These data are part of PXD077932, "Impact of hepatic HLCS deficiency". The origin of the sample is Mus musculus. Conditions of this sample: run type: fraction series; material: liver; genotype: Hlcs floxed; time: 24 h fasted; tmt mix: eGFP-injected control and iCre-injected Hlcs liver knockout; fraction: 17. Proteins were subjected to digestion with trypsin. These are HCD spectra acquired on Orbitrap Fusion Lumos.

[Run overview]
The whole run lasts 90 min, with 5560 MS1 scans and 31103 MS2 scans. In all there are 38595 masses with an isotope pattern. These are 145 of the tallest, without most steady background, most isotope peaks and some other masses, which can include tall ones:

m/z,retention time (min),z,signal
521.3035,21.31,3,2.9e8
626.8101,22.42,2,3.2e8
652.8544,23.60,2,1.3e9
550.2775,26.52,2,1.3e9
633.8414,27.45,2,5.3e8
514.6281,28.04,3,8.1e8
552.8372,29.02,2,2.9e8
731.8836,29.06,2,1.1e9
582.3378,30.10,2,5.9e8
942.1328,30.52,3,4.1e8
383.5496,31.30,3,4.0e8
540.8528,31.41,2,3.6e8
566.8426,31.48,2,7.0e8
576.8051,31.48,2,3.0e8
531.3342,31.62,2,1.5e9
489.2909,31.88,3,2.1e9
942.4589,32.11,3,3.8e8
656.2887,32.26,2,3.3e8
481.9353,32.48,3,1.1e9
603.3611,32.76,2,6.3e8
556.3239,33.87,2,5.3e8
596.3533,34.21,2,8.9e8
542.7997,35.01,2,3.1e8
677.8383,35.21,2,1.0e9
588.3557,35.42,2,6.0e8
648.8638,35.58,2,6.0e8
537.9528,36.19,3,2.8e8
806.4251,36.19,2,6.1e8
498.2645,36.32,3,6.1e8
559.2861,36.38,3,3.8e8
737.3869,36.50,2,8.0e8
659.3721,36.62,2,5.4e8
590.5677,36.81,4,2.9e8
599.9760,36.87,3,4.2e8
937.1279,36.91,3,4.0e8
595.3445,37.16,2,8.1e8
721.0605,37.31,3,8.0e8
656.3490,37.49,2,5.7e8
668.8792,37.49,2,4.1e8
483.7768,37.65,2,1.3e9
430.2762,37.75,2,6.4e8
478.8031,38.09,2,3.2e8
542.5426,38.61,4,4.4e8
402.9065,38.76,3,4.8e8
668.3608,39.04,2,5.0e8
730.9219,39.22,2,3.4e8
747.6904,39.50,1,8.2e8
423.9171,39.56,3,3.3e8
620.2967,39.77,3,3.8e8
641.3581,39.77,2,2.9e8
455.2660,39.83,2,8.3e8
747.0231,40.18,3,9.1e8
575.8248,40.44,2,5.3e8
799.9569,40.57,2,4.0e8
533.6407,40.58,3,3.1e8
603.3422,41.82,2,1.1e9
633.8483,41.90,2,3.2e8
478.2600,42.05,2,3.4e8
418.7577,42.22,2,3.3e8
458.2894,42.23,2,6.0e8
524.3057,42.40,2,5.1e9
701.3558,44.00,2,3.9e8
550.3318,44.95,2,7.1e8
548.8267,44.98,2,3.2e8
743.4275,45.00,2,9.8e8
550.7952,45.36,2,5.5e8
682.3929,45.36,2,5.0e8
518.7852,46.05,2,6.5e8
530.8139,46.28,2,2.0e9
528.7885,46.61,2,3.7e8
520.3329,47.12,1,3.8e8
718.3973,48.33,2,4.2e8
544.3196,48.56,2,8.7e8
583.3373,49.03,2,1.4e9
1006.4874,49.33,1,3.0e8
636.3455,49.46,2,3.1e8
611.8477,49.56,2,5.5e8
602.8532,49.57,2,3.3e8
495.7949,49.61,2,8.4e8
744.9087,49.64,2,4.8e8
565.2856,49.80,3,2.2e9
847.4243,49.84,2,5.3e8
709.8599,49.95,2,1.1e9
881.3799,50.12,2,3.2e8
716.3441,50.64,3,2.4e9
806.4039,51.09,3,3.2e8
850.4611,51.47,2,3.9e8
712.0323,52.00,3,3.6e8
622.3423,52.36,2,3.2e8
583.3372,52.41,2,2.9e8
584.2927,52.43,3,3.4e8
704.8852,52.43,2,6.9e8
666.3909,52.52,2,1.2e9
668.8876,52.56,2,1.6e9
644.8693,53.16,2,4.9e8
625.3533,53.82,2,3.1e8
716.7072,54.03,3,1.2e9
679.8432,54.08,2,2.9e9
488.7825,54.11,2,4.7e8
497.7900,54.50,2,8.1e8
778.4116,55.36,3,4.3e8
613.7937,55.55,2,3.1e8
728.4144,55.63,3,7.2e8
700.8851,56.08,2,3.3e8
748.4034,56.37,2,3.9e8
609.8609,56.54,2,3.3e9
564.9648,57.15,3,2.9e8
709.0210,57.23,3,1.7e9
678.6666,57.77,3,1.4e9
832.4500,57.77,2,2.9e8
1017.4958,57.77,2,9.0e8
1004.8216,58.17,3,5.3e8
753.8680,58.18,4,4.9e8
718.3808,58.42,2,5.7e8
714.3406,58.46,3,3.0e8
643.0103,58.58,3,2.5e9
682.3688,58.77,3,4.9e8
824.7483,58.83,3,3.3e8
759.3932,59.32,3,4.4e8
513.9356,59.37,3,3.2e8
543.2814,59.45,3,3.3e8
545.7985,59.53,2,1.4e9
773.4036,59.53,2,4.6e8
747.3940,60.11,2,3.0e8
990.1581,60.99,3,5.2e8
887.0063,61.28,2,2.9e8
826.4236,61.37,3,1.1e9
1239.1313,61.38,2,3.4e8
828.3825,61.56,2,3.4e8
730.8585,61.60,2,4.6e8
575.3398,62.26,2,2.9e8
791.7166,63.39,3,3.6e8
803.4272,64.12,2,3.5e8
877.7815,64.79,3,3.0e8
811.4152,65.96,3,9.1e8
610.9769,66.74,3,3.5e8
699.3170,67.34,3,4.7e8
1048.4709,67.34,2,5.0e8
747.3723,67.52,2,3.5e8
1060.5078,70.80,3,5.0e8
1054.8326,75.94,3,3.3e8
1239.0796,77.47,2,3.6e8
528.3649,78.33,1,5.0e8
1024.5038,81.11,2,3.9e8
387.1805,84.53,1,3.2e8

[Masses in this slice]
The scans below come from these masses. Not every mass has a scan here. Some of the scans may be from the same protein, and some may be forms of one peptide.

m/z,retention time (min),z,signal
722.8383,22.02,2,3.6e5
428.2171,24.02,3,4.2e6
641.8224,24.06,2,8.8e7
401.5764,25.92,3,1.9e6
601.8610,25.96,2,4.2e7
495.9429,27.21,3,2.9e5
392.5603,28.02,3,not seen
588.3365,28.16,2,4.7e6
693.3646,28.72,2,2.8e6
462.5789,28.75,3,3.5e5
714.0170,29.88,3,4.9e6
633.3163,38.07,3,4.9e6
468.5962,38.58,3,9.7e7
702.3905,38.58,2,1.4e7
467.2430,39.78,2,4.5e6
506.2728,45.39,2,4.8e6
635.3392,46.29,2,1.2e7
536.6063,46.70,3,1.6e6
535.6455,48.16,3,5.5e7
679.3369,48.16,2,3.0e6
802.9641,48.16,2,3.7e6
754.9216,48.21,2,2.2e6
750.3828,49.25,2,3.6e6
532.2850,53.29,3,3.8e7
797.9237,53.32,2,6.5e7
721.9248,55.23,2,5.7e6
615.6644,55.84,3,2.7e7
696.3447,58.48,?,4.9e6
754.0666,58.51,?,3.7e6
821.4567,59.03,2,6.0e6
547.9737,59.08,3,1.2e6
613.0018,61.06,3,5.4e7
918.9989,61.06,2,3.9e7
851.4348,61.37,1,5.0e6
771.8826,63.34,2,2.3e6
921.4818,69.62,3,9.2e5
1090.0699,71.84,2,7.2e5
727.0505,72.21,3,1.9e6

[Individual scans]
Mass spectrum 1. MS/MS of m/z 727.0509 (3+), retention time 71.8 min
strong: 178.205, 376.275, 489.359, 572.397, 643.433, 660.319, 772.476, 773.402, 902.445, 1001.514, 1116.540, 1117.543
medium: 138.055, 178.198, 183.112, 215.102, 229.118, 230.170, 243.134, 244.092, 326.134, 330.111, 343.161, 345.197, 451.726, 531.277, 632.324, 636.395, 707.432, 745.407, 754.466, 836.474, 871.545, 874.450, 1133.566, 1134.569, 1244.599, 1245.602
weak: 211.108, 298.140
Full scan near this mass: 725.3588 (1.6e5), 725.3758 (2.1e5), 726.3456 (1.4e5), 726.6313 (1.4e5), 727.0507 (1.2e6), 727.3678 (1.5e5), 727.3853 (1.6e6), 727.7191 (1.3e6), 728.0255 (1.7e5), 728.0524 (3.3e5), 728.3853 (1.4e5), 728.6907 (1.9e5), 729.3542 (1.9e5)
Sequence: (+229.16)-DWEIEVDQVEAM(+15.99)IK(+229.16)
Confidence: very strong, 99%
Source protein: Interferon-inducible GTPase 1 (Iigp1, Q9QZ85)
Fragment matches:
EV-H2O internal: 211.11
VD internal: 215.10
EV internal: 229.12
cleaved tag: 230.17
EI internal: 243.13
DQ internal: 244.09
VDQ internal: 343.16
b1: 345.20
y1: 376.28
y2: 489.36
b2: 531.28
y3-CH4SO: 572.40
a3: 632.32
y3: 636.40
y4-CH4SO: 643.43
b3: 660.32
y4: 707.43
a4: 745.41
y5-CH4SO: 772.48
b4: 773.40
y5: 836.47
y6-CH4SO: 871.55
a5: 874.45
b5: 902.45
b6: 1001.51
b7: 1116.54
b7 13C: 1117.54
b8: 1244.60
b8 13C: 1245.60

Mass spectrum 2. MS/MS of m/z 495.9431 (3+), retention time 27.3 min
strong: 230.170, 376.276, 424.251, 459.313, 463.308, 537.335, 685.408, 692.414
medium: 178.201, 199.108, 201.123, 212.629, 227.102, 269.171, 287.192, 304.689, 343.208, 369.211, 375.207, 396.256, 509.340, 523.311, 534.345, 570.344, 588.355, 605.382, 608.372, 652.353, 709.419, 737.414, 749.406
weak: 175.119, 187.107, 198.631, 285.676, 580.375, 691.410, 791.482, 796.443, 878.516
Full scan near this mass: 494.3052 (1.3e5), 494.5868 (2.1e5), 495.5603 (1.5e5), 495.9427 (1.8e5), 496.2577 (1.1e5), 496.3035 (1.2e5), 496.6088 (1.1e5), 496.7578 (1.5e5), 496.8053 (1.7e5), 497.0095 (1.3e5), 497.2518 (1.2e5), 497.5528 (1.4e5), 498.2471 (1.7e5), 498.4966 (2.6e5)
Sequence: (+229.16)-GHIAEPEM(+15.99)K(+229.16)
Confidence: very strong, 99%
Source protein: U6 snRNA (guanine-N(2))-methyltransferase THUMPD2 (Thumpd2, Q9CZB3)
Fragment matches:
EP-CO internal: 199.11
b2 2+: 212.63
EP internal: 227.10
cleaved tag: 230.17
b3 2+: 269.17
b1: 287.19
b4 2+: 304.69
y4-CH4SO 2+: 343.21
b5 2+: 369.21
y4 2+: 375.21
y1: 376.28
a2: 396.26
b2: 424.25
y2-CH4SO: 459.31
a3: 509.34
y2: 523.31
b3: 537.34
a4: 580.38
y3-CH4SO: 588.36
b4: 608.37
y3: 652.35
y4-CH4SO: 685.41
a5: 709.42
b5: 737.41
y4: 749.41

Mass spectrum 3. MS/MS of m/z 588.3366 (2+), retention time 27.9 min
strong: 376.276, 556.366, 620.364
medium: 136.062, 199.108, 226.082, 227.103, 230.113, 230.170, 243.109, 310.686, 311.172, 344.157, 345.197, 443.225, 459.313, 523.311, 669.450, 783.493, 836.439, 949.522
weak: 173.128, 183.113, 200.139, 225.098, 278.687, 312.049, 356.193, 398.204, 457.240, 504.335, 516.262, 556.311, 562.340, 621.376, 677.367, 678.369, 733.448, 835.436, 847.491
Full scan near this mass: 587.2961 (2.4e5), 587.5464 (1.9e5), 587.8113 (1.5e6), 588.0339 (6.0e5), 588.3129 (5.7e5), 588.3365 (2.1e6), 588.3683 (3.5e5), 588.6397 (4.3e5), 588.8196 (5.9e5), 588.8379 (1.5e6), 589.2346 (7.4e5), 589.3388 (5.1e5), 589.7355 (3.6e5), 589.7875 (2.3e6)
Sequence: VTQNLPM(+15.99)K(+229.16)
Confidence: very strong, 99%
Source protein: Heterogeneous nuclear ribonucleoprotein U-like protein 2 (Hnrnpul2, Q00PI9)
Fragment matches:
a2: 173.13
b2-H2O: 183.11
cleaved tag: 230.17
b3-H2O: 311.17
TQN internal: 344.16
QNL internal: 356.19
y1: 376.28
b4: 443.23
TQNL internal: 457.24
y2-CH4SO: 459.31
y2: 523.31
b5: 556.31
y3-CH4SO: 556.37
y3: 620.36
y4-CH4SO: 669.45
y4: 733.45
y5-CH4SO: 783.49
y5: 847.49

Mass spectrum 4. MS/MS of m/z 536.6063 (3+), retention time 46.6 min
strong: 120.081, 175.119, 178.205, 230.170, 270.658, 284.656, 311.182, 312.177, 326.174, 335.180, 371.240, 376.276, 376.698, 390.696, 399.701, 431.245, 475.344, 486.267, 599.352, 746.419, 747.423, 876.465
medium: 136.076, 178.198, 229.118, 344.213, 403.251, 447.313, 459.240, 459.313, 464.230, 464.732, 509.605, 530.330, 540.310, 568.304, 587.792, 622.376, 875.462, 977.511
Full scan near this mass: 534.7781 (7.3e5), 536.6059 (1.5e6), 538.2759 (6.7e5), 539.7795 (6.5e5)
Sequence: (+229.16)-NSHTEFLDIM(+15.99)R
Confidence: very strong, 99%
Source protein: Deoxyribonuclease TATDN1 (Tatdn1, Q6P8M1)
Fragment matches:
Imm-F: 120.08
y1: 175.12
cleaved tag: 230.17
b3 2+: 284.66
b4-H2O 2+: 326.17
b4 2+: 335.18
b1: 344.21
y3-CH4SO: 371.24
b5-H2O 2+: 390.70
b5 2+: 399.70
a2: 403.25
b2: 431.25
b6-H2O 2+: 464.23
b6-H2O 2+ 13C: 464.73
y4-CH4SO: 486.27
a3: 540.31
b3: 568.30
y5-CH4SO: 599.35
y6-CH4SO: 746.42
y7-CH4SO: 875.46

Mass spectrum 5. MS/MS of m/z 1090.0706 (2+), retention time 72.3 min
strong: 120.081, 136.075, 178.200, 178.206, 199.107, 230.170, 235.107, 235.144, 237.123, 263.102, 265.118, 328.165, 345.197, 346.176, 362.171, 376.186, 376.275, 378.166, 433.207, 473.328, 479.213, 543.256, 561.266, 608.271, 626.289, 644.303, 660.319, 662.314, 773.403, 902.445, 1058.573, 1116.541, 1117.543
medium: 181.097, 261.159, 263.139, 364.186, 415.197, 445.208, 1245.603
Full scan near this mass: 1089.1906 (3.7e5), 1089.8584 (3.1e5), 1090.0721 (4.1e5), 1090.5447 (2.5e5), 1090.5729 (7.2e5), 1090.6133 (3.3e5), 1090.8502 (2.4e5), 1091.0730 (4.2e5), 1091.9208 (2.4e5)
The same neutral mass as scan 1, at another charge. The peaks in common include scan 1's b1, b3, b4, b5, b7 and y1.
Sequence: (+229.16)-DWEIEVDQVEAM(+15.99)IK(+229.16)
Confidence: strong, 90%
Source protein: Interferon-inducible GTPase 1 (Iigp1, Q9QZ85)
Fragment matches:
cleaved tag: 230.17
b1: 345.20
y1: 376.28
b3: 660.32
b4: 773.40
b5: 902.45
b7: 1116.54
b7 13C: 1117.54

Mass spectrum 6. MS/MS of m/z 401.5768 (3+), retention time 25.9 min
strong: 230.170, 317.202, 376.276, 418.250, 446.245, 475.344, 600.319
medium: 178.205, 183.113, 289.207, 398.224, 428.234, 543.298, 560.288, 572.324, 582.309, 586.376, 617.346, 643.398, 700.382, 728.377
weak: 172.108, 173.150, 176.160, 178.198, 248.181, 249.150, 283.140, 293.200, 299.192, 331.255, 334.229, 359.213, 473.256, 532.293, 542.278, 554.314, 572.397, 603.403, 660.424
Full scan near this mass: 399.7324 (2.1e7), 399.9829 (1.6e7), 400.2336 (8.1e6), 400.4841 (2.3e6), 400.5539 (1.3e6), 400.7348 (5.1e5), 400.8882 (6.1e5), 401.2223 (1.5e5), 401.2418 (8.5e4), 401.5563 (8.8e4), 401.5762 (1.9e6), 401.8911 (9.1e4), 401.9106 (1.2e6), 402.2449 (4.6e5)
Sequence: (+229.16)-SEPGQVK(+229.16)
Confidence: very strong, 99%
Source protein: Aldo-keto reductase family 1 member A1 (Akr1a1, Q9JII6)
Fragment matches:
cleaved tag: 230.17
PGQ internal: 283.14
a1: 289.21
b1: 317.20
y1: 376.28
a2: 418.25
b2-H2O: 428.23
b2: 446.25
y2: 475.34
b3: 543.30
a4: 572.32
b4-H2O: 582.31
y3-NH3: 586.38
b4: 600.32
y3: 603.40
y4-NH3: 643.40
y4: 660.42
a5: 700.38
b5: 728.38

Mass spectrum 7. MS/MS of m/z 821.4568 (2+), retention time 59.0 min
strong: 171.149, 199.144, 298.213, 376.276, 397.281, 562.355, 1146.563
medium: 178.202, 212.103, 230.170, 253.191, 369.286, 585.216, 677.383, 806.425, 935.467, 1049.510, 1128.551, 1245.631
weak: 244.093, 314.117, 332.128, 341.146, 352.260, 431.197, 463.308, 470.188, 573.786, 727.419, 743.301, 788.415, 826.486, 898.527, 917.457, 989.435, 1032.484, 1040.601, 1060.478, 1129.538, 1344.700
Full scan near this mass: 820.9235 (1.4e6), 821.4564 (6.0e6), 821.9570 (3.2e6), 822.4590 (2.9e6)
Sequence: VVVVVPNEEDWK(+229.16)
Confidence: very strong, 99%
Source protein: Heterogeneous nuclear ribonucleoprotein U-like protein 2 (Hnrnpul2, Q00PI9)
Fragment matches:
a2: 171.15
b2: 199.14
PN internal: 212.10
cleaved tag: 230.17
NE internal: 244.09
b3: 298.21
PNE internal: 341.15
a4: 369.29
y1: 376.28
b4: 397.28
PNEE internal: 470.19
y2: 562.36
y7 2+: 573.79
PNEED internal: 585.22
y3: 677.38
y4-H2O: 788.42
y4: 806.43
y5-H2O: 917.46
y5: 935.47
y6-NH3: 1032.48
y6: 1049.51
y7-H2O: 1128.55
y7-NH3: 1129.54
y7: 1146.56
y8: 1245.63
y9: 1344.70

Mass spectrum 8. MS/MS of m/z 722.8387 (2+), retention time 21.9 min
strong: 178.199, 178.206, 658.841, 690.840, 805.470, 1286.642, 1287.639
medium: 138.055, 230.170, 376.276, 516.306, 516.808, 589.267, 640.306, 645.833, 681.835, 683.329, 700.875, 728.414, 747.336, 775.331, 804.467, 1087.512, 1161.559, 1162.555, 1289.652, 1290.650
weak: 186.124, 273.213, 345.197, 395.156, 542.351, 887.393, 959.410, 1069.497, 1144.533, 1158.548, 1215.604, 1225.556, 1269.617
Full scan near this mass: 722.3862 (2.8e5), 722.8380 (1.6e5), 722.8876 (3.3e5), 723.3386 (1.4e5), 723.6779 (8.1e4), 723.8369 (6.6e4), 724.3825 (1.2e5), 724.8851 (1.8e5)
Sequence: (+229.16)-DEDADM(+15.99)M(+15.99)K(+229.16)
Confidence: strong, 90%
Source protein: Splicing factor C9orf78 homolog (Q3TQI7)
Fragment matches:
cleaved tag: 230.17
b1: 345.20
y1: 376.28
b3: 589.27
prec-CH4SO 2+: 690.84
a5: 747.34
b5: 775.33

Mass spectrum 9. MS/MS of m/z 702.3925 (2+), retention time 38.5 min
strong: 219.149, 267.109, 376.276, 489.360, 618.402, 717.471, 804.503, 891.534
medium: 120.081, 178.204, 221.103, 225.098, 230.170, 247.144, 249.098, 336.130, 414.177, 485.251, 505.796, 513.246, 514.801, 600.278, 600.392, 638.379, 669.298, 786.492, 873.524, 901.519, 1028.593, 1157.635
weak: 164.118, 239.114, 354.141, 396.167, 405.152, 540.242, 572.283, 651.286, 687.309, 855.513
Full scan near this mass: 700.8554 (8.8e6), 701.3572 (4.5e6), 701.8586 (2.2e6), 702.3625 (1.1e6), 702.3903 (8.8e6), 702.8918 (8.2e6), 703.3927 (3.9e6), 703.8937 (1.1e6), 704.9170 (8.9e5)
Sequence: VFEHSSVELK(+229.16)
Confidence: very strong, 99%
Source protein: S-formylglutathione hydrolase (Esd, Q9R0P3)
Fragment matches:
Imm-F: 120.08
a2: 219.15
HS internal: 225.10
cleaved tag: 230.17
EH-CO internal: 239.11
b2: 247.14
EH-H2O internal: 249.10
EH internal: 267.11
EHS-H2O internal: 336.13
EHS internal: 354.14
y1: 376.28
FEH-H2O internal: 396.17
FEH internal: 414.18
a4: 485.25
y2: 489.36
y7-H2O 2+: 505.80
b4: 513.25
y7 2+: 514.80
a5: 572.28
b5: 600.28
y3-H2O: 600.39
y3: 618.40
b6-H2O: 669.30
b6: 687.31
y4: 717.47
y5-H2O: 786.49
y5: 804.50
y6-H2O: 873.52
y6: 891.53
y7: 1028.59
y8: 1157.64

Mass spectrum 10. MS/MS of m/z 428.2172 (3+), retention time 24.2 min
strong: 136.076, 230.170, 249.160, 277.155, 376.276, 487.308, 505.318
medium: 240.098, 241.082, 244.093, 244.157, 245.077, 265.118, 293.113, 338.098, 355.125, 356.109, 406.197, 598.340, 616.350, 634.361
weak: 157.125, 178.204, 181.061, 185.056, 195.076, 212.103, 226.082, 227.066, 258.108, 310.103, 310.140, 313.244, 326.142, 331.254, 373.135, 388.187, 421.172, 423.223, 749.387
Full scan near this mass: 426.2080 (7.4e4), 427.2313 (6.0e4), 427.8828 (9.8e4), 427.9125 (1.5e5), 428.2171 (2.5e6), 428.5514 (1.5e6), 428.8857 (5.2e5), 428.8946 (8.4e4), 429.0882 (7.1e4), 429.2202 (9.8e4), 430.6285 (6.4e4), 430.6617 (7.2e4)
Sequence: IYEQDEEK(+229.16)
Confidence: very strong, 99%
Source protein: Glyoxalase domain-containing protein 4 (Glod4, Q9CPV4)
Fragment matches:
Imm-Y: 136.08
DE-H2O internal: 227.07
cleaved tag: 230.17
EQ-H2O internal: 240.10
QD internal: 244.09
y2-H2O 2+: 244.16
DE internal: 245.08
a2: 249.16
EQ internal: 258.11
YE-CO internal: 265.12
b2: 277.16
YE internal: 293.11
EQD-H2O internal: 355.13
EQD internal: 373.14
y1: 376.28
b3-H2O: 388.19
b3: 406.20
YEQ internal: 421.17
y2-H2O: 487.31
y2: 505.32
y3-H2O: 616.35
y3: 634.36
y4: 749.39

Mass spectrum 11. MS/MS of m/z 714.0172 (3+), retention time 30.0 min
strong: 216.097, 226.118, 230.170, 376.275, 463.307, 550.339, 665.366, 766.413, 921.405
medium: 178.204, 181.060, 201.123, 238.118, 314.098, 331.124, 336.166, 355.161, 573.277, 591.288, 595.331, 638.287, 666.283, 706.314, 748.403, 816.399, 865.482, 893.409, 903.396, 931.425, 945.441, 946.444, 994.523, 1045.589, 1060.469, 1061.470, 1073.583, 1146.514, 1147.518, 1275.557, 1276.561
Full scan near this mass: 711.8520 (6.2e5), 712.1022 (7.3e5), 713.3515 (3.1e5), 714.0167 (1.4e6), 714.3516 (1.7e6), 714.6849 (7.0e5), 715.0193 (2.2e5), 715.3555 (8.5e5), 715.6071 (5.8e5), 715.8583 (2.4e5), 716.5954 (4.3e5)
Sequence: SQDPTHPSAPQEVTDSSK(+229.16)
Confidence: very strong, 99%
Source protein: Serine/threonine-protein phosphatase 6 regulatory subunit 1 (Ppp6r1, Q7TSI3)
Fragment matches:
VT internal: 201.12
b2: 216.10
PQ internal: 226.12
cleaved tag: 230.17
b3-NH3: 314.10
b3: 331.12
PTH internal: 336.17
PQE internal: 355.16
y1: 376.28
y2: 463.31
y3: 550.34
PTHPSA internal: 591.29
b12 2+: 638.29
y4: 665.37
b6: 666.28
y5-H2O: 748.40
y5: 766.41
y6: 865.48
a9: 893.41
b9-H2O: 903.40
b9: 921.41
y7: 994.52
b11: 1146.51
b11 13C: 1147.52
b12: 1275.56
b12 13C: 1276.56

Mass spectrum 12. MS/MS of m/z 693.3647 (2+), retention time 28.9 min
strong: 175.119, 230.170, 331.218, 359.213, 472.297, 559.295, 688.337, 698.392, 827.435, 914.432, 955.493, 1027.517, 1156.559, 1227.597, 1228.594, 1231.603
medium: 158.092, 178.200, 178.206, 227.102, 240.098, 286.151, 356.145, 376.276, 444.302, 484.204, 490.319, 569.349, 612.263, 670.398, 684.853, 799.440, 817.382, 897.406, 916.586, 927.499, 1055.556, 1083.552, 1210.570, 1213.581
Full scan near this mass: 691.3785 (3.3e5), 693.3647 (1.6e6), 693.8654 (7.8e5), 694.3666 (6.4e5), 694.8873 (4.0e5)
Sequence: (+229.16)-ELPEEQQQR
Confidence: very strong, 99%
Source protein: Serine/threonine-protein phosphatase 6 regulatory subunit 1 (Ppp6r1, Q7TSI3)
Fragment matches:
y1-NH3: 158.09
y1: 175.12
PE internal: 227.10
cleaved tag: 230.17
y2-NH3: 286.15
a1: 331.22
PEE internal: 356.15
b1: 359.21
a2: 444.30
b2: 472.30
PEEQ internal: 484.20
y4: 559.30
b3: 569.35
PEEQQ internal: 612.26
a4: 670.40
prec-NH3 2+: 684.85
y5: 688.34
b4: 698.39
a5: 799.44
y6: 817.38
b5: 827.44
y7-NH3: 897.41
y7: 914.43
a6: 927.50
b6: 955.49
y8: 1027.52
a7: 1055.56
b7: 1083.55

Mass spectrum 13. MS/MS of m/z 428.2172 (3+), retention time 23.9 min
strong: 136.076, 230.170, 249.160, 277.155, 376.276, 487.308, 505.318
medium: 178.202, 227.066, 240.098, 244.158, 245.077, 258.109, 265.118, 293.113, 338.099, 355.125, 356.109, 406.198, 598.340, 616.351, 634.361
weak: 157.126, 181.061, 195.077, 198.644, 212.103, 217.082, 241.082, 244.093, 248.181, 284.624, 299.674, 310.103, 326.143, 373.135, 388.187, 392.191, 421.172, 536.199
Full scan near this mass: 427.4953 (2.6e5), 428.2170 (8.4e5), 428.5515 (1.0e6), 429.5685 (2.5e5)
The same precursor as scan 10 and at about the same time. Recurring here: scan 10's b2, b3, y1, y2 and y3.
Sequence: IYEQDEEK(+229.16)
Confidence: very strong, 99%
Source protein: Glyoxalase domain-containing protein 4 (Glod4, Q9CPV4)
Fragment matches:
Imm-Y: 136.08
DE-CO internal: 217.08
DE-H2O internal: 227.07
cleaved tag: 230.17
EQ-H2O internal: 240.10
QD internal: 244.09
y2-H2O 2+: 244.16
DE internal: 245.08
a2: 249.16
EQ internal: 258.11
YE-CO internal: 265.12
b2: 277.16
YE internal: 293.11
EQD-H2O internal: 355.13
EQD internal: 373.14
y1: 376.28
b3-H2O: 388.19
b3: 406.20
YEQ internal: 421.17
y2-H2O: 487.31
y2: 505.32
YEQD internal: 536.20
y3-H2O: 616.35
y3: 634.36

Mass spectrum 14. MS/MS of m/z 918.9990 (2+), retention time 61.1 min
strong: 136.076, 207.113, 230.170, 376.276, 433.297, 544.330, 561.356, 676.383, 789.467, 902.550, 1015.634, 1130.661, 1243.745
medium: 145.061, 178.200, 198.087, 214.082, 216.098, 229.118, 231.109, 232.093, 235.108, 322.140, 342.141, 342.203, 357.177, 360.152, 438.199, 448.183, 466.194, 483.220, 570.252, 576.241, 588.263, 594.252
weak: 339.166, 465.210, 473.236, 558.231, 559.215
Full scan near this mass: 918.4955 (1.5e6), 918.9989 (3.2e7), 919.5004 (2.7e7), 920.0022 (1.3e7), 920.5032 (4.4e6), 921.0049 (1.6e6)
Sequence: AYSGSQIDILIDQGK(+229.16)
Confidence: very strong, 99%
Source protein: S-formylglutathione hydrolase (Esd, Q9R0P3)
Fragment matches:
Imm-Y: 136.08
SG internal: 145.06
SQ-H2O internal: 198.09
a2: 207.11
SGS-H2O internal: 214.08
SQ internal: 216.10
ID internal: 229.12
cleaved tag: 230.17
SGS internal: 232.09
b2: 235.11
b3: 322.14
IDI internal: 342.20
QID internal: 357.18
SGSQ internal: 360.15
y1: 376.28
y2: 433.30
a5: 438.20
b5-H2O: 448.18
b5: 466.19
y3-NH3: 544.33
y3: 561.36
b6-H2O: 576.24
b6: 594.25
y4: 676.38
y5: 789.47
y6: 902.55
y7: 1015.63
y8: 1130.66
y9: 1243.75

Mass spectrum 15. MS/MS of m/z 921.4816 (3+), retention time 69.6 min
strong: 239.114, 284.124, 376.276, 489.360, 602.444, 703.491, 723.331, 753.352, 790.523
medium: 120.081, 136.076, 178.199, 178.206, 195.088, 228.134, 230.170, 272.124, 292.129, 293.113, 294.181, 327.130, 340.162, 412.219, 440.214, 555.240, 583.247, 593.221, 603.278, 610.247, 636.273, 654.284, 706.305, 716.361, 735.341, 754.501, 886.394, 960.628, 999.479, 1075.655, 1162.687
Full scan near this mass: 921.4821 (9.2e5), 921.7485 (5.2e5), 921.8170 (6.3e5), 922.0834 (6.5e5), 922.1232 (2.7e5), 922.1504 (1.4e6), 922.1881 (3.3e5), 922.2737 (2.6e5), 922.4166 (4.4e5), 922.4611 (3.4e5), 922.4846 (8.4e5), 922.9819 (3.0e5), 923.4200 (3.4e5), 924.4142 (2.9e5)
Sequence: DGVPADPDNIYLTTGASDGISTILK(+229.16)
Confidence: strong, 90%
Source protein: Alanine aminotransferase 2 (Gpt2, Q8BGT5)
Fragment matches:
Imm-Y: 136.08
NI internal: 228.13
cleaved tag: 230.17
b3: 272.12
PAD internal: 284.12
PDN internal: 327.13
y1: 376.28
a5: 412.22
b5: 440.21
y2: 489.36
b6: 555.24
y3: 602.44
PDNIY internal: 603.28
PADPDN internal: 610.25
y4: 703.49
PDNIYL internal: 716.36
y5: 790.52
y7: 960.63
y8: 1075.66
y9: 1162.69

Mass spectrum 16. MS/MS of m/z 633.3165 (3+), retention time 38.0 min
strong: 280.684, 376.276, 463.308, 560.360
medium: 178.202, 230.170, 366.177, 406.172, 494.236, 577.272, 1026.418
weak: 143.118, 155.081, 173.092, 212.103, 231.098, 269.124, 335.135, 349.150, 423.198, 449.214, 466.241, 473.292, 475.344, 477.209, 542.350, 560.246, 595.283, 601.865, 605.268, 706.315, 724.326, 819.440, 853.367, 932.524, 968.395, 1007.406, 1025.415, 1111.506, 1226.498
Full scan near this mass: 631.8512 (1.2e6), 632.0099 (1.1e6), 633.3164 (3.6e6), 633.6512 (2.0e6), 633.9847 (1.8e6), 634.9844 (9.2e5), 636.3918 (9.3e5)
Sequence: EAPGPNGATEEDGIPSK(+229.16)
Confidence: weak, 60%
Other candidates: another sequence or form [weak, 40%]
Source protein: Choline-phosphate cytidylyltransferase A (Pcyt1a, P49586), if the peptide is right
Fragment matches:
PG internal: 155.08
a2: 173.09
PN internal: 212.10
cleaved tag: 230.17
TE internal: 231.10
GPN internal: 269.12
y3 2+: 280.68
PGPN internal: 366.18
y1: 376.28
PGPNG internal: 423.20
y2: 463.31
PGPNGA internal: 494.24
y3-H2O: 542.35
y3: 560.36
b7-H2O: 605.27

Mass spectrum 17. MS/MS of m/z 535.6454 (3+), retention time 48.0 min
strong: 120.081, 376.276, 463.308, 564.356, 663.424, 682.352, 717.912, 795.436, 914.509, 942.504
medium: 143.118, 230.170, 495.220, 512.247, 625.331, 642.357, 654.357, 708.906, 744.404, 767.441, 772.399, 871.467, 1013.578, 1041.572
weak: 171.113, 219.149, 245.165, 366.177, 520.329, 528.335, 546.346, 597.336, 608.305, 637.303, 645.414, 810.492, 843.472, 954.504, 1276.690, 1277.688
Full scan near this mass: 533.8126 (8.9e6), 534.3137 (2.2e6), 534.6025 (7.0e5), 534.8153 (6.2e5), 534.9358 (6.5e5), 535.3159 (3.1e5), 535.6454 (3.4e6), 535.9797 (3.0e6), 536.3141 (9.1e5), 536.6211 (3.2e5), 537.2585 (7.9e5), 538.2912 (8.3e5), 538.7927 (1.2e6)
Sequence: AVPREELFVTSK(+229.16)
Confidence: very strong, 99%
Source protein: Aldo-keto reductase family 1 member A1 (Akr1a1, Q9JII6)
Fragment matches:
Imm-F: 120.08
a2: 143.12
b2: 171.11
cleaved tag: 230.17
y1: 376.28
y2: 463.31
PREE internal: 512.25
y3-H2O: 546.35
y3: 564.36
PREEL internal: 625.33
y4-H2O: 645.41
a6: 654.36
y4: 663.42
b6: 682.35
y10-H2O 2+: 708.91
y10 2+: 717.91
y11 2+: 767.44
PREELF internal: 772.40
b7: 795.44
y5: 810.49
a8: 914.51
b8: 942.50
a9: 1013.58
b9: 1041.57

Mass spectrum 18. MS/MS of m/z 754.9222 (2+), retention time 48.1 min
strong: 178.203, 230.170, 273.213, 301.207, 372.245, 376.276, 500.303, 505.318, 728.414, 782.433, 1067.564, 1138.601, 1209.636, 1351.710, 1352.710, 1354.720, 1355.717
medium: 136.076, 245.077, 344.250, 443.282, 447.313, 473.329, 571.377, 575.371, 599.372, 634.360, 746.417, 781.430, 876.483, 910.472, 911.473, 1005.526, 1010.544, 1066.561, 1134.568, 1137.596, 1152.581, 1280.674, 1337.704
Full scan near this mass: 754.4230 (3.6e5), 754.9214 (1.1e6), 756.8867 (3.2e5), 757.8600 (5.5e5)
Sequence: (+229.16)-AAAGVEFEEK(+229.16)
Confidence: very strong, 99%
Source protein: Glutathione S-transferase A3 (Gsta3, P30115) (or a close relative)
Fragment matches:
cleaved tag: 230.17
a1: 273.21
b1: 301.21
a2: 344.25
b2: 372.25
y1: 376.28
b3: 443.28
b4: 500.30
y2: 505.32
a5: 571.38
b5: 599.37
y3: 634.36
b6: 728.41
y4: 781.43
y5: 910.47
y7: 1066.56
y8: 1137.60

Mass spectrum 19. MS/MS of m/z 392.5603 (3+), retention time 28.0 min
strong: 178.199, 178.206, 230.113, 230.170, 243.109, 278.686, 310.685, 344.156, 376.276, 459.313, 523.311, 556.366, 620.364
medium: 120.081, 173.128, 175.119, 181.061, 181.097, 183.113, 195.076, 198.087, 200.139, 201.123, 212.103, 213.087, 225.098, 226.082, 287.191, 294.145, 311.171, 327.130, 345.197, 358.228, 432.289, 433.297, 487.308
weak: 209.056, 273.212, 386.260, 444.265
The same neutral mass as scan 3, at another charge and at about the same time. Shared peaks include scan 3's y1, y2 and y3.
Sequence: VTQNLPM(+15.99)K(+229.16)
Confidence: very strong, 98%
Source protein: Heterogeneous nuclear ribonucleoprotein U-like protein 2 (Hnrnpul2, Q00PI9)
Fragment matches:
a2: 173.13
b2-H2O: 183.11
b2: 201.12
cleaved tag: 230.17
y3-CH4SO 2+: 278.69
y3 2+: 310.69
b3-H2O: 311.17
TQN internal: 344.16
y1: 376.28
y2-CH4SO: 459.31
y2: 523.31
y3-CH4SO: 556.37
y3: 620.36

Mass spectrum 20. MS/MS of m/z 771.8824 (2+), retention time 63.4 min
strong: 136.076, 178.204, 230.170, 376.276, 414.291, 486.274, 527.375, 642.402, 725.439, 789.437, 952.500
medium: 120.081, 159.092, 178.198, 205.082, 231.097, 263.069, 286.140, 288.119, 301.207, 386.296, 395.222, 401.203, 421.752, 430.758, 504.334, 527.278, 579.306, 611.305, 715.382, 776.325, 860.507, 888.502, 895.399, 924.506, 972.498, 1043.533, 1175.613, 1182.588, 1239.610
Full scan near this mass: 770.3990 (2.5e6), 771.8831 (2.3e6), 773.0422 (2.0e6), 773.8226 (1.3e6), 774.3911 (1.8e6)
Sequence: (+229.16)-AIIDM(+15.99)YTEGVAD
Confidence: very strong, 99%
Source protein: Glutathione S-transferase A3 (Gsta3, P30115)
Fragment matches:
Imm-Y: 136.08
y2: 205.08
cleaved tag: 230.17
TE internal: 231.10
DM(+15.99) internal: 263.07
y3-H2O: 286.14
TEG internal: 288.12
b1: 301.21
a2: 386.30
b2: 414.29
b3: 527.38
b4: 642.40
b5-CH4SO: 725.44
b5: 789.44
b6-CH4SO: 888.50
a6: 924.51
b6: 952.50
b9-CH4SO: 1175.61
b8: 1182.59
b9: 1239.61

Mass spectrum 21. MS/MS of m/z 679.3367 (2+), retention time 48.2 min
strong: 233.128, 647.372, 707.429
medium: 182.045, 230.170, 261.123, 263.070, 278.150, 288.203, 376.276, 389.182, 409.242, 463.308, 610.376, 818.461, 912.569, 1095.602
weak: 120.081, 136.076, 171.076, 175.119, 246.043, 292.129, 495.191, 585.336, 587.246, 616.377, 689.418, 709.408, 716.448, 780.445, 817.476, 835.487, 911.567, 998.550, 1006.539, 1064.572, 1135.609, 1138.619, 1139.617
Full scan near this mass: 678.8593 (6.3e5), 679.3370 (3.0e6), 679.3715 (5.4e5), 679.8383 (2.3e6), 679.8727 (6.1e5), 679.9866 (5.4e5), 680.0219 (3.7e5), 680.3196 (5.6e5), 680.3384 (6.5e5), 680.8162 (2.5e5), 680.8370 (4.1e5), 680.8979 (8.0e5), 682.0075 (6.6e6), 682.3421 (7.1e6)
Sequence: DM(+15.99)PYQPFSK(+229.16)
Confidence: very strong, 99%
Source protein: Eukaryotic translation initiation factor 3 subunit D (Eif3d, O70194)
Fragment matches:
Imm-F: 120.08
Imm-Y: 136.08
cleaved tag: 230.17
PY-CO internal: 233.13
PY internal: 261.12
b2: 263.07
YQ internal: 292.13
y1: 376.28
PYQ internal: 389.18
y5-H2O 2+: 409.24
y2: 463.31
b5-CH4SO: 587.25
y3: 610.38
y4-H2O: 689.42
y4: 707.43
y5-H2O: 817.48
y5-NH3: 818.46
y5: 835.49
y6: 998.55
y7: 1095.60

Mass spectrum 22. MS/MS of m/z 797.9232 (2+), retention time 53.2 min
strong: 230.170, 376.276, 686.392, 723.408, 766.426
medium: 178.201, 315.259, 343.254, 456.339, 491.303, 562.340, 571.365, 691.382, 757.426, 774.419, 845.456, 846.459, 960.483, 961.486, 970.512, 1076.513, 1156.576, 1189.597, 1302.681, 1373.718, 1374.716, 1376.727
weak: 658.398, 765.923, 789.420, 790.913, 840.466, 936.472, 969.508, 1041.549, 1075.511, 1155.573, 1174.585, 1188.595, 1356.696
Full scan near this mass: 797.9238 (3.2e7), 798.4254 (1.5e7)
Sequence: (+229.16)-LLDDAM(+15.99)EADK(+229.16)
Confidence: very strong, 99%
Source protein: Glyoxalase domain-containing protein 4 (Glod4, Q9CPV4)
Fragment matches:
cleaved tag: 230.17
a1: 315.26
b1: 343.25
y1: 376.28
b2: 456.34
y2: 491.30
y3: 562.34
b3: 571.37
a4: 658.40
b4: 686.39
y4: 691.38
b5: 757.43
prec-CH4SO 2+: 765.92
y5-CH4SO: 774.42
b6-CH4SO: 840.47
y6-CH4SO: 845.46
y7-CH4SO: 960.48
b7-CH4SO: 969.51
y8-CH4SO: 1075.51
b9-CH4SO: 1155.57
y9-CH4SO: 1188.60

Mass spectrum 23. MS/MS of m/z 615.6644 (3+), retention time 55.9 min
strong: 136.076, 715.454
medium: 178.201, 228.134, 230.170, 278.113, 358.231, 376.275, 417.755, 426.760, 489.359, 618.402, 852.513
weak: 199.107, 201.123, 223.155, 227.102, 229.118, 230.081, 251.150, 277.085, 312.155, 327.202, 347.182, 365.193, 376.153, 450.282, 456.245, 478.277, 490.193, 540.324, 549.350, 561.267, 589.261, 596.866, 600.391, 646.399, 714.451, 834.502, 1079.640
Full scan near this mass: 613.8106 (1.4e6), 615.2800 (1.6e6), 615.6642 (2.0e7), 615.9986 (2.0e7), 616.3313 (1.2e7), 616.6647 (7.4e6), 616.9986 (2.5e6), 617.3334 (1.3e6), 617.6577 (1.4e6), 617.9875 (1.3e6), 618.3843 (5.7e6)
Sequence: GGYM(+15.99)EVINLHPEIK(+229.16)
Confidence: very strong, 99%
Source protein: Alanine aminotransferase 2 (Gpt2, Q8BGT5)
Fragment matches:
Imm-Y: 136.08
PE-CO internal: 199.11
EV-CO internal: 201.12
LH-CO internal: 223.16
PE internal: 227.10
IN internal: 228.13
EV internal: 229.12
cleaved tag: 230.17
LH internal: 251.15
M(+15.99)E internal: 277.09
b3: 278.11
VIN internal: 327.20
y4 2+: 358.23
NLH internal: 365.19
M(+15.99)EV internal: 376.15
y1: 376.28
y5-H2O 2+: 417.76
y5 2+: 426.76
EVIN internal: 456.25
INLH internal: 478.28
y2: 489.36
b5-CH4SO: 490.19
y7 2+: 540.32
b6-CH4SO: 589.26
y8 2+: 596.87
y3-H2O: 600.39
y3: 618.40
y9 2+: 646.40
y4: 715.45
y5-H2O: 834.50
y5: 852.51
y7: 1079.64

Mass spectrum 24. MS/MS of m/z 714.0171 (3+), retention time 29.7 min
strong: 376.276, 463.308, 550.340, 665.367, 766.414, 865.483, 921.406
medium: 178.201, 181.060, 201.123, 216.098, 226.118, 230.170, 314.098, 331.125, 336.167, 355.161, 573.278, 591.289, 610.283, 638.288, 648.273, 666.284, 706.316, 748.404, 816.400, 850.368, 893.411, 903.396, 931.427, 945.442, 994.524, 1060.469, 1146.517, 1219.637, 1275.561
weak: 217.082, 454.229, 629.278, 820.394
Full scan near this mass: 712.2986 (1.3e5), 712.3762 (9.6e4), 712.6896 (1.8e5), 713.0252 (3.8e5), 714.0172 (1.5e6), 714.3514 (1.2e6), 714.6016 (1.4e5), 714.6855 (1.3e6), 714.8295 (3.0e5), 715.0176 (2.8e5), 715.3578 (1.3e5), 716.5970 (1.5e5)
Same precursor as scan 11 and at about the same time. The peaks in common include scan 11's b12 2+, y1, y2, y3, y4, y5, y6 and y7.
Sequence: SQDPTHPSAPQEVTDSSK(+229.16)
Confidence: very strong, 99%
Source protein: Serine/threonine-protein phosphatase 6 regulatory subunit 1 (Ppp6r1, Q7TSI3)
Fragment matches:
VT internal: 201.12
b2: 216.10
TD internal: 217.08
PQ internal: 226.12
cleaved tag: 230.17
b3-NH3: 314.10
b3: 331.13
PTH internal: 336.17
PQE internal: 355.16
y1: 376.28
PQEV internal: 454.23
y2: 463.31
y3: 550.34
PTHPSA internal: 591.29
PSAPQE internal: 610.28
b12-H2O 2+: 629.28
b12 2+: 638.29
b6-H2O: 648.27
y4: 665.37
b6: 666.28
y5-H2O: 748.40
y5: 766.41
b8: 850.37
y6: 865.48
a9: 893.41
b9-H2O: 903.40
b9: 921.41
y7: 994.52
b11: 1146.52
y9: 1219.64
b12: 1275.56

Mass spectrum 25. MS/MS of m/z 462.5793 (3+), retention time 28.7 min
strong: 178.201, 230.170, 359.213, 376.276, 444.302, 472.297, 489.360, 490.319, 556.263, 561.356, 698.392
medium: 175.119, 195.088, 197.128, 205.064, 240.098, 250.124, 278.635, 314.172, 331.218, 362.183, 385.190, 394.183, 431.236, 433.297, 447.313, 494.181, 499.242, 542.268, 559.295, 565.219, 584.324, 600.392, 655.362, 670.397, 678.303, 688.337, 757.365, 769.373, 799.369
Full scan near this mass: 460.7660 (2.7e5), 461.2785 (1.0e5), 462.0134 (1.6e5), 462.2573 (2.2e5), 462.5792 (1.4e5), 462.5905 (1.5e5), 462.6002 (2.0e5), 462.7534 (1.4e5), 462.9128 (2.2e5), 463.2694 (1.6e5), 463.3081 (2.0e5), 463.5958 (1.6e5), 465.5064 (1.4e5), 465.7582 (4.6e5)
The same neutral mass as scan 12, at another charge and at about the same time. Recurring here: that scan's b1, b2, b4, y1, y4 and y5.
Sequence: (+229.16)-ELPEEQQQR
Confidence: very strong, 99%
Source protein: Serine/threonine-protein phosphatase 6 regulatory subunit 1 (Ppp6r1, Q7TSI3)
Fragment matches:
y1: 175.12
cleaved tag: 230.17
a1: 331.22
b1: 359.21
y3: 431.24
a2: 444.30
b2: 472.30
y4-NH3: 542.27
y4: 559.30
a4: 670.40
y5: 688.34
b4: 698.39
y6-H2O: 799.37

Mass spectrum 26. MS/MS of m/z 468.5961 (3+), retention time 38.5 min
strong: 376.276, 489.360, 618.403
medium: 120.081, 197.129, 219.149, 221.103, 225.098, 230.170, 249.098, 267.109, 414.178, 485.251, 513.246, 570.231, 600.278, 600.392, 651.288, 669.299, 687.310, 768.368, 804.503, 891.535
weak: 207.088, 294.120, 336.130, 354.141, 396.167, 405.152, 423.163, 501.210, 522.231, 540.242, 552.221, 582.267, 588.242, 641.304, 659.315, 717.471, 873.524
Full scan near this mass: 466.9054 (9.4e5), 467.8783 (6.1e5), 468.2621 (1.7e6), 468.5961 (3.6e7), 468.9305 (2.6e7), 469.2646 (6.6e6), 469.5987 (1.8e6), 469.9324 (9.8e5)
Same neutral mass as scan 9, in a different charge state and at about the same time. Recurring here: that scan's b5, b6, y1, y2, y3, y4, y5 and y6.
Sequence: VFEHSSVELK(+229.16)
Confidence: very strong, 99%
Source protein: S-formylglutathione hydrolase (Esd, Q9R0P3)
Fragment matches:
Imm-F: 120.08
HS-H2O internal: 207.09
a2: 219.15
HS internal: 225.10
cleaved tag: 230.17
EH-H2O internal: 249.10
EH internal: 267.11
EHS-H2O internal: 336.13
EHS internal: 354.14
y1: 376.28
FEH-H2O internal: 396.17
FEH internal: 414.18
a4: 485.25
y2: 489.36
FEHS internal: 501.21
b4: 513.25
b5-H2O: 582.27
b5: 600.28
y3-H2O: 600.39
y3: 618.40
a6: 659.32
b6-H2O: 669.30
b6: 687.31
y4: 717.47
b7-H2O: 768.37
y5: 804.50
y6-H2O: 873.52
y6: 891.54

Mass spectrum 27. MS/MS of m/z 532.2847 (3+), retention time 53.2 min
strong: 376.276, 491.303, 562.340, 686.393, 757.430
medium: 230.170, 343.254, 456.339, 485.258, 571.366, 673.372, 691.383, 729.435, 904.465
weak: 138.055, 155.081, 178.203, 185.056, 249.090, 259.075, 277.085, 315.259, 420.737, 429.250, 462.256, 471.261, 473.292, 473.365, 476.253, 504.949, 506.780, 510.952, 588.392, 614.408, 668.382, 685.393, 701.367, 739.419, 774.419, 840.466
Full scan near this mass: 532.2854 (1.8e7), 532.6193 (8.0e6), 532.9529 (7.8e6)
The same neutral mass as scan 22, in a different charge state and at about the same time. The peaks in common include scan 22's b2, b3, b4, b5, y1, y2, y3 and y4.
Sequence: (+229.16)-LLDDAM(+15.99)EADK(+229.16)
Confidence: very strong, 99%
Source protein: Glyoxalase domain-containing protein 4 (Glod4, Q9CPV4)
Fragment matches:
cleaved tag: 230.17
M(+15.99)E-CO internal: 249.09
M(+15.99)E-H2O internal: 259.08
M(+15.99)E internal: 277.09
a1: 315.26
b1: 343.25
y1: 376.28
b2: 456.34
y2-H2O: 473.29
y2: 491.30
prec-CH4SO 3+: 510.95
y3: 562.34
b3: 571.37
b4-H2O: 668.38
y4-H2O: 673.37
b4: 686.39
y4: 691.38
a5: 729.44
b5-H2O: 739.42
b5: 757.43
y5-CH4SO: 774.42
b6-CH4SO: 840.47
b6: 904.47

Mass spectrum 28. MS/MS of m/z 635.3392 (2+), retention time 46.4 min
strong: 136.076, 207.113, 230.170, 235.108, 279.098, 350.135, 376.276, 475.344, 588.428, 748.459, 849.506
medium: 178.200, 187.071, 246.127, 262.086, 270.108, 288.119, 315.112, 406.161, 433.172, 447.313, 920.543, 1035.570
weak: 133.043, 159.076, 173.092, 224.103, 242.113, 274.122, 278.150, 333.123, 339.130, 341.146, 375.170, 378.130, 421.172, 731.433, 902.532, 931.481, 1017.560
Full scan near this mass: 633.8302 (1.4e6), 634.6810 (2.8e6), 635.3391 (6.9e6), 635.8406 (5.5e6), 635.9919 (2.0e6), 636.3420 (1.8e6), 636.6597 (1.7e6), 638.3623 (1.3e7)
Sequence: AYDATC(+57.02)LVK(+229.16)
Confidence: very strong, 99%
Source protein: S-formylglutathione hydrolase (Esd, Q9R0P3)
Fragment matches:
Imm-C(cam): 133.04
Imm-Y: 136.08
DA-CO internal: 159.08
AT internal: 173.09
DA internal: 187.07
a2: 207.11
cleaved tag: 230.17
b2: 235.11
C(+57.02)L-CO internal: 246.13
TC(+57.02) internal: 262.09
DAT-H2O internal: 270.11
C(+57.02)L internal: 274.12
YD internal: 279.10
DAT internal: 288.12
ATC(+57.02)-H2O internal: 315.11
ATC(+57.02) internal: 333.12
b3: 350.14
TC(+57.02)L internal: 375.17
y1: 376.28
b4: 421.17
y2: 475.34
y3: 588.43
y4-NH3: 731.43
y4: 748.46
y5: 849.51
y6-H2O: 902.53
y6: 920.54
y7-H2O: 1017.56
y7: 1035.57

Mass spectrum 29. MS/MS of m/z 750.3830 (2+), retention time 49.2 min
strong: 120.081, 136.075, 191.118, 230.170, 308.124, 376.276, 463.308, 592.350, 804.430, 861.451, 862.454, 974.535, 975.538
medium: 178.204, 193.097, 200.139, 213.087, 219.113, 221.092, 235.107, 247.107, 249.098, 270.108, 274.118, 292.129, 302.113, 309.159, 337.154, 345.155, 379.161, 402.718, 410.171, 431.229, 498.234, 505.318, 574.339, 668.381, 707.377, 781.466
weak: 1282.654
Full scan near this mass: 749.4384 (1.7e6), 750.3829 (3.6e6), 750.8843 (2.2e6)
Sequence: AFSGYLGPDESK(+229.16)
Confidence: very strong, 99%
Source protein: S-formylglutathione hydrolase (Esd, Q9R0P3)
Fragment matches:
Imm-F: 120.08
Imm-Y: 136.08
a2: 191.12
GY-CO internal: 193.10
PD internal: 213.09
b2: 219.11
GY internal: 221.09
cleaved tag: 230.17
FS internal: 235.11
GPD internal: 270.11
FSG-H2O internal: 274.12
FSG internal: 292.13
SGY internal: 308.12
b4-H2O: 345.16
y1: 376.28
y6 2+: 431.23
y2: 463.31
y3-H2O: 574.34
y3: 592.35
y4: 707.38
y5: 804.43
y6: 861.45
y6 13C: 862.45
y7: 974.54

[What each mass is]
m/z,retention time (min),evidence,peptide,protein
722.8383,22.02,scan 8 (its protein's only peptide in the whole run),(+229.16)-DEDADM(+15.99)M(+15.99)K(+229.16),Splicing factor C9orf78 homolog (Q3TQI7) (rests on one peptide)
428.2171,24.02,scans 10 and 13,IYEQDEEK(+229.16),Glod4
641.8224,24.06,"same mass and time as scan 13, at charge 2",IYEQDEEK(+229.16),Glod4
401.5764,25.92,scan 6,(+229.16)-SEPGQVK(+229.16),Akr1a1
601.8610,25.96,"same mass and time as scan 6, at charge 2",(+229.16)-SEPGQVK(+229.16),Akr1a1
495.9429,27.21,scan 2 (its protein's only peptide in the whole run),(+229.16)-GHIAEPEM(+15.99)K(+229.16),Thumpd2 (rests on one peptide)
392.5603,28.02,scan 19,VTQNLPM(+15.99)K(+229.16),Hnrnpul2
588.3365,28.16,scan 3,VTQNLPM(+15.99)K(+229.16),Hnrnpul2
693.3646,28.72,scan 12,(+229.16)-ELPEEQQQR,Ppp6r1
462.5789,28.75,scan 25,(+229.16)-ELPEEQQQR,Ppp6r1
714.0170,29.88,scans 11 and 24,SQDPTHPSAPQEVTDSSK(+229.16),Ppp6r1
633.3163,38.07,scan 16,EAPGPNGATEEDGIPSK(+229.16) (uncertain),"Pcyt1a, if the peptide is right"
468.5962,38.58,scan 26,VFEHSSVELK(+229.16),Esd
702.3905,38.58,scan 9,VFEHSSVELK(+229.16),Esd
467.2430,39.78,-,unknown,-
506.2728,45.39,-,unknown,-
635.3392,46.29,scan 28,AYDATC(+57.02)LVK(+229.16),Esd
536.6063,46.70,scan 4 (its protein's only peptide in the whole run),(+229.16)-NSHTEFLDIM(+15.99)R,Tatdn1 (rests on one peptide)
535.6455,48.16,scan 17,AVPREELFVTSK(+229.16),Akr1a1
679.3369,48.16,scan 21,DM(+15.99)PYQPFSK(+229.16),Eif3d
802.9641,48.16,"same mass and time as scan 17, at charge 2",AVPREELFVTSK(+229.16),Akr1a1
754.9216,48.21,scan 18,(+229.16)-AAAGVEFEEK(+229.16),Gsta3 (or a close relative)
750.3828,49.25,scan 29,AFSGYLGPDESK(+229.16),Esd
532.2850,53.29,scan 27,(+229.16)-LLDDAM(+15.99)EADK(+229.16),Glod4
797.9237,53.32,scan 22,(+229.16)-LLDDAM(+15.99)EADK(+229.16),Glod4
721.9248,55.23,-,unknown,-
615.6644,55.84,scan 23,GGYM(+15.99)EVINLHPEIK(+229.16),Gpt2
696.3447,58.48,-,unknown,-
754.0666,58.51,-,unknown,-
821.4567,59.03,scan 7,VVVVVPNEEDWK(+229.16),Hnrnpul2
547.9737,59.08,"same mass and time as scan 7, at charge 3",VVVVVPNEEDWK(+229.16),Hnrnpul2
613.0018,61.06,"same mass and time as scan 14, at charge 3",AYSGSQIDILIDQGK(+229.16),Esd
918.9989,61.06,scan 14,AYSGSQIDILIDQGK(+229.16),Esd
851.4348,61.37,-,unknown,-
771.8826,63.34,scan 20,(+229.16)-AIIDM(+15.99)YTEGVAD,Gsta3
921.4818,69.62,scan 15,DGVPADPDNIYLTTGASDGISTILK(+229.16),Gpt2
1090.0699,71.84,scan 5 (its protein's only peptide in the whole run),(+229.16)-DWEIEVDQVEAM(+15.99)IK(+229.16),Iigp1 (rests on one peptide)
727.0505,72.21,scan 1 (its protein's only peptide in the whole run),(+229.16)-DWEIEVDQVEAM(+15.99)IK(+229.16),Iigp1 (rests on one peptide)

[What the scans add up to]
- Scans 3, 7 and 19: 2 peptides of Heterogeneous nuclear ribonucleoprotein U-like protein 2 (Hnrnpul2, Q00PI9). These scans cover residues 296-303 and 557-568 of its 745 residues.
- Scans 6 and 17: 2 peptides of Aldo-keto reductase family 1 member A1 (Akr1a1, Q9JII6). These scans cover residues 24-30 and 69-80 of its 325 residues.
- Scans 9, 14, 26, 28 and 29: 4 peptides of S-formylglutathione hydrolase (Esd, Q9R0P3). These scans cover residues 18-27, 187-198 and 201-224 of its 282 residues.
- Scans 10, 13, 22 and 27: 2 peptides of Glyoxalase domain-containing protein 4 (Glod4, Q9CPV4). These scans cover residues 163-170 and 274-283 of its 298 residues.
- Scans 11, 12, 24 and 25: 2 peptides of Serine/threonine-protein phosphatase 6 regulatory subunit 1 (Ppp6r1, Q7TSI3). These scans cover residues 493-501 and 750-767 of its 856 residues.
- Scans 15 and 23: 2 peptides of Alanine aminotransferase 2 (Gpt2, Q8BGT5). These scans cover residues 171-195 and 350-363 of its 522 residues.
- Scans 18 and 20: 2 peptides of Glutathione S-transferase A3 (Gsta3, P30115). These scans cover residues 24-33 and 90-101 of its 221 residues. 1 of the peptides could also come from a close relative.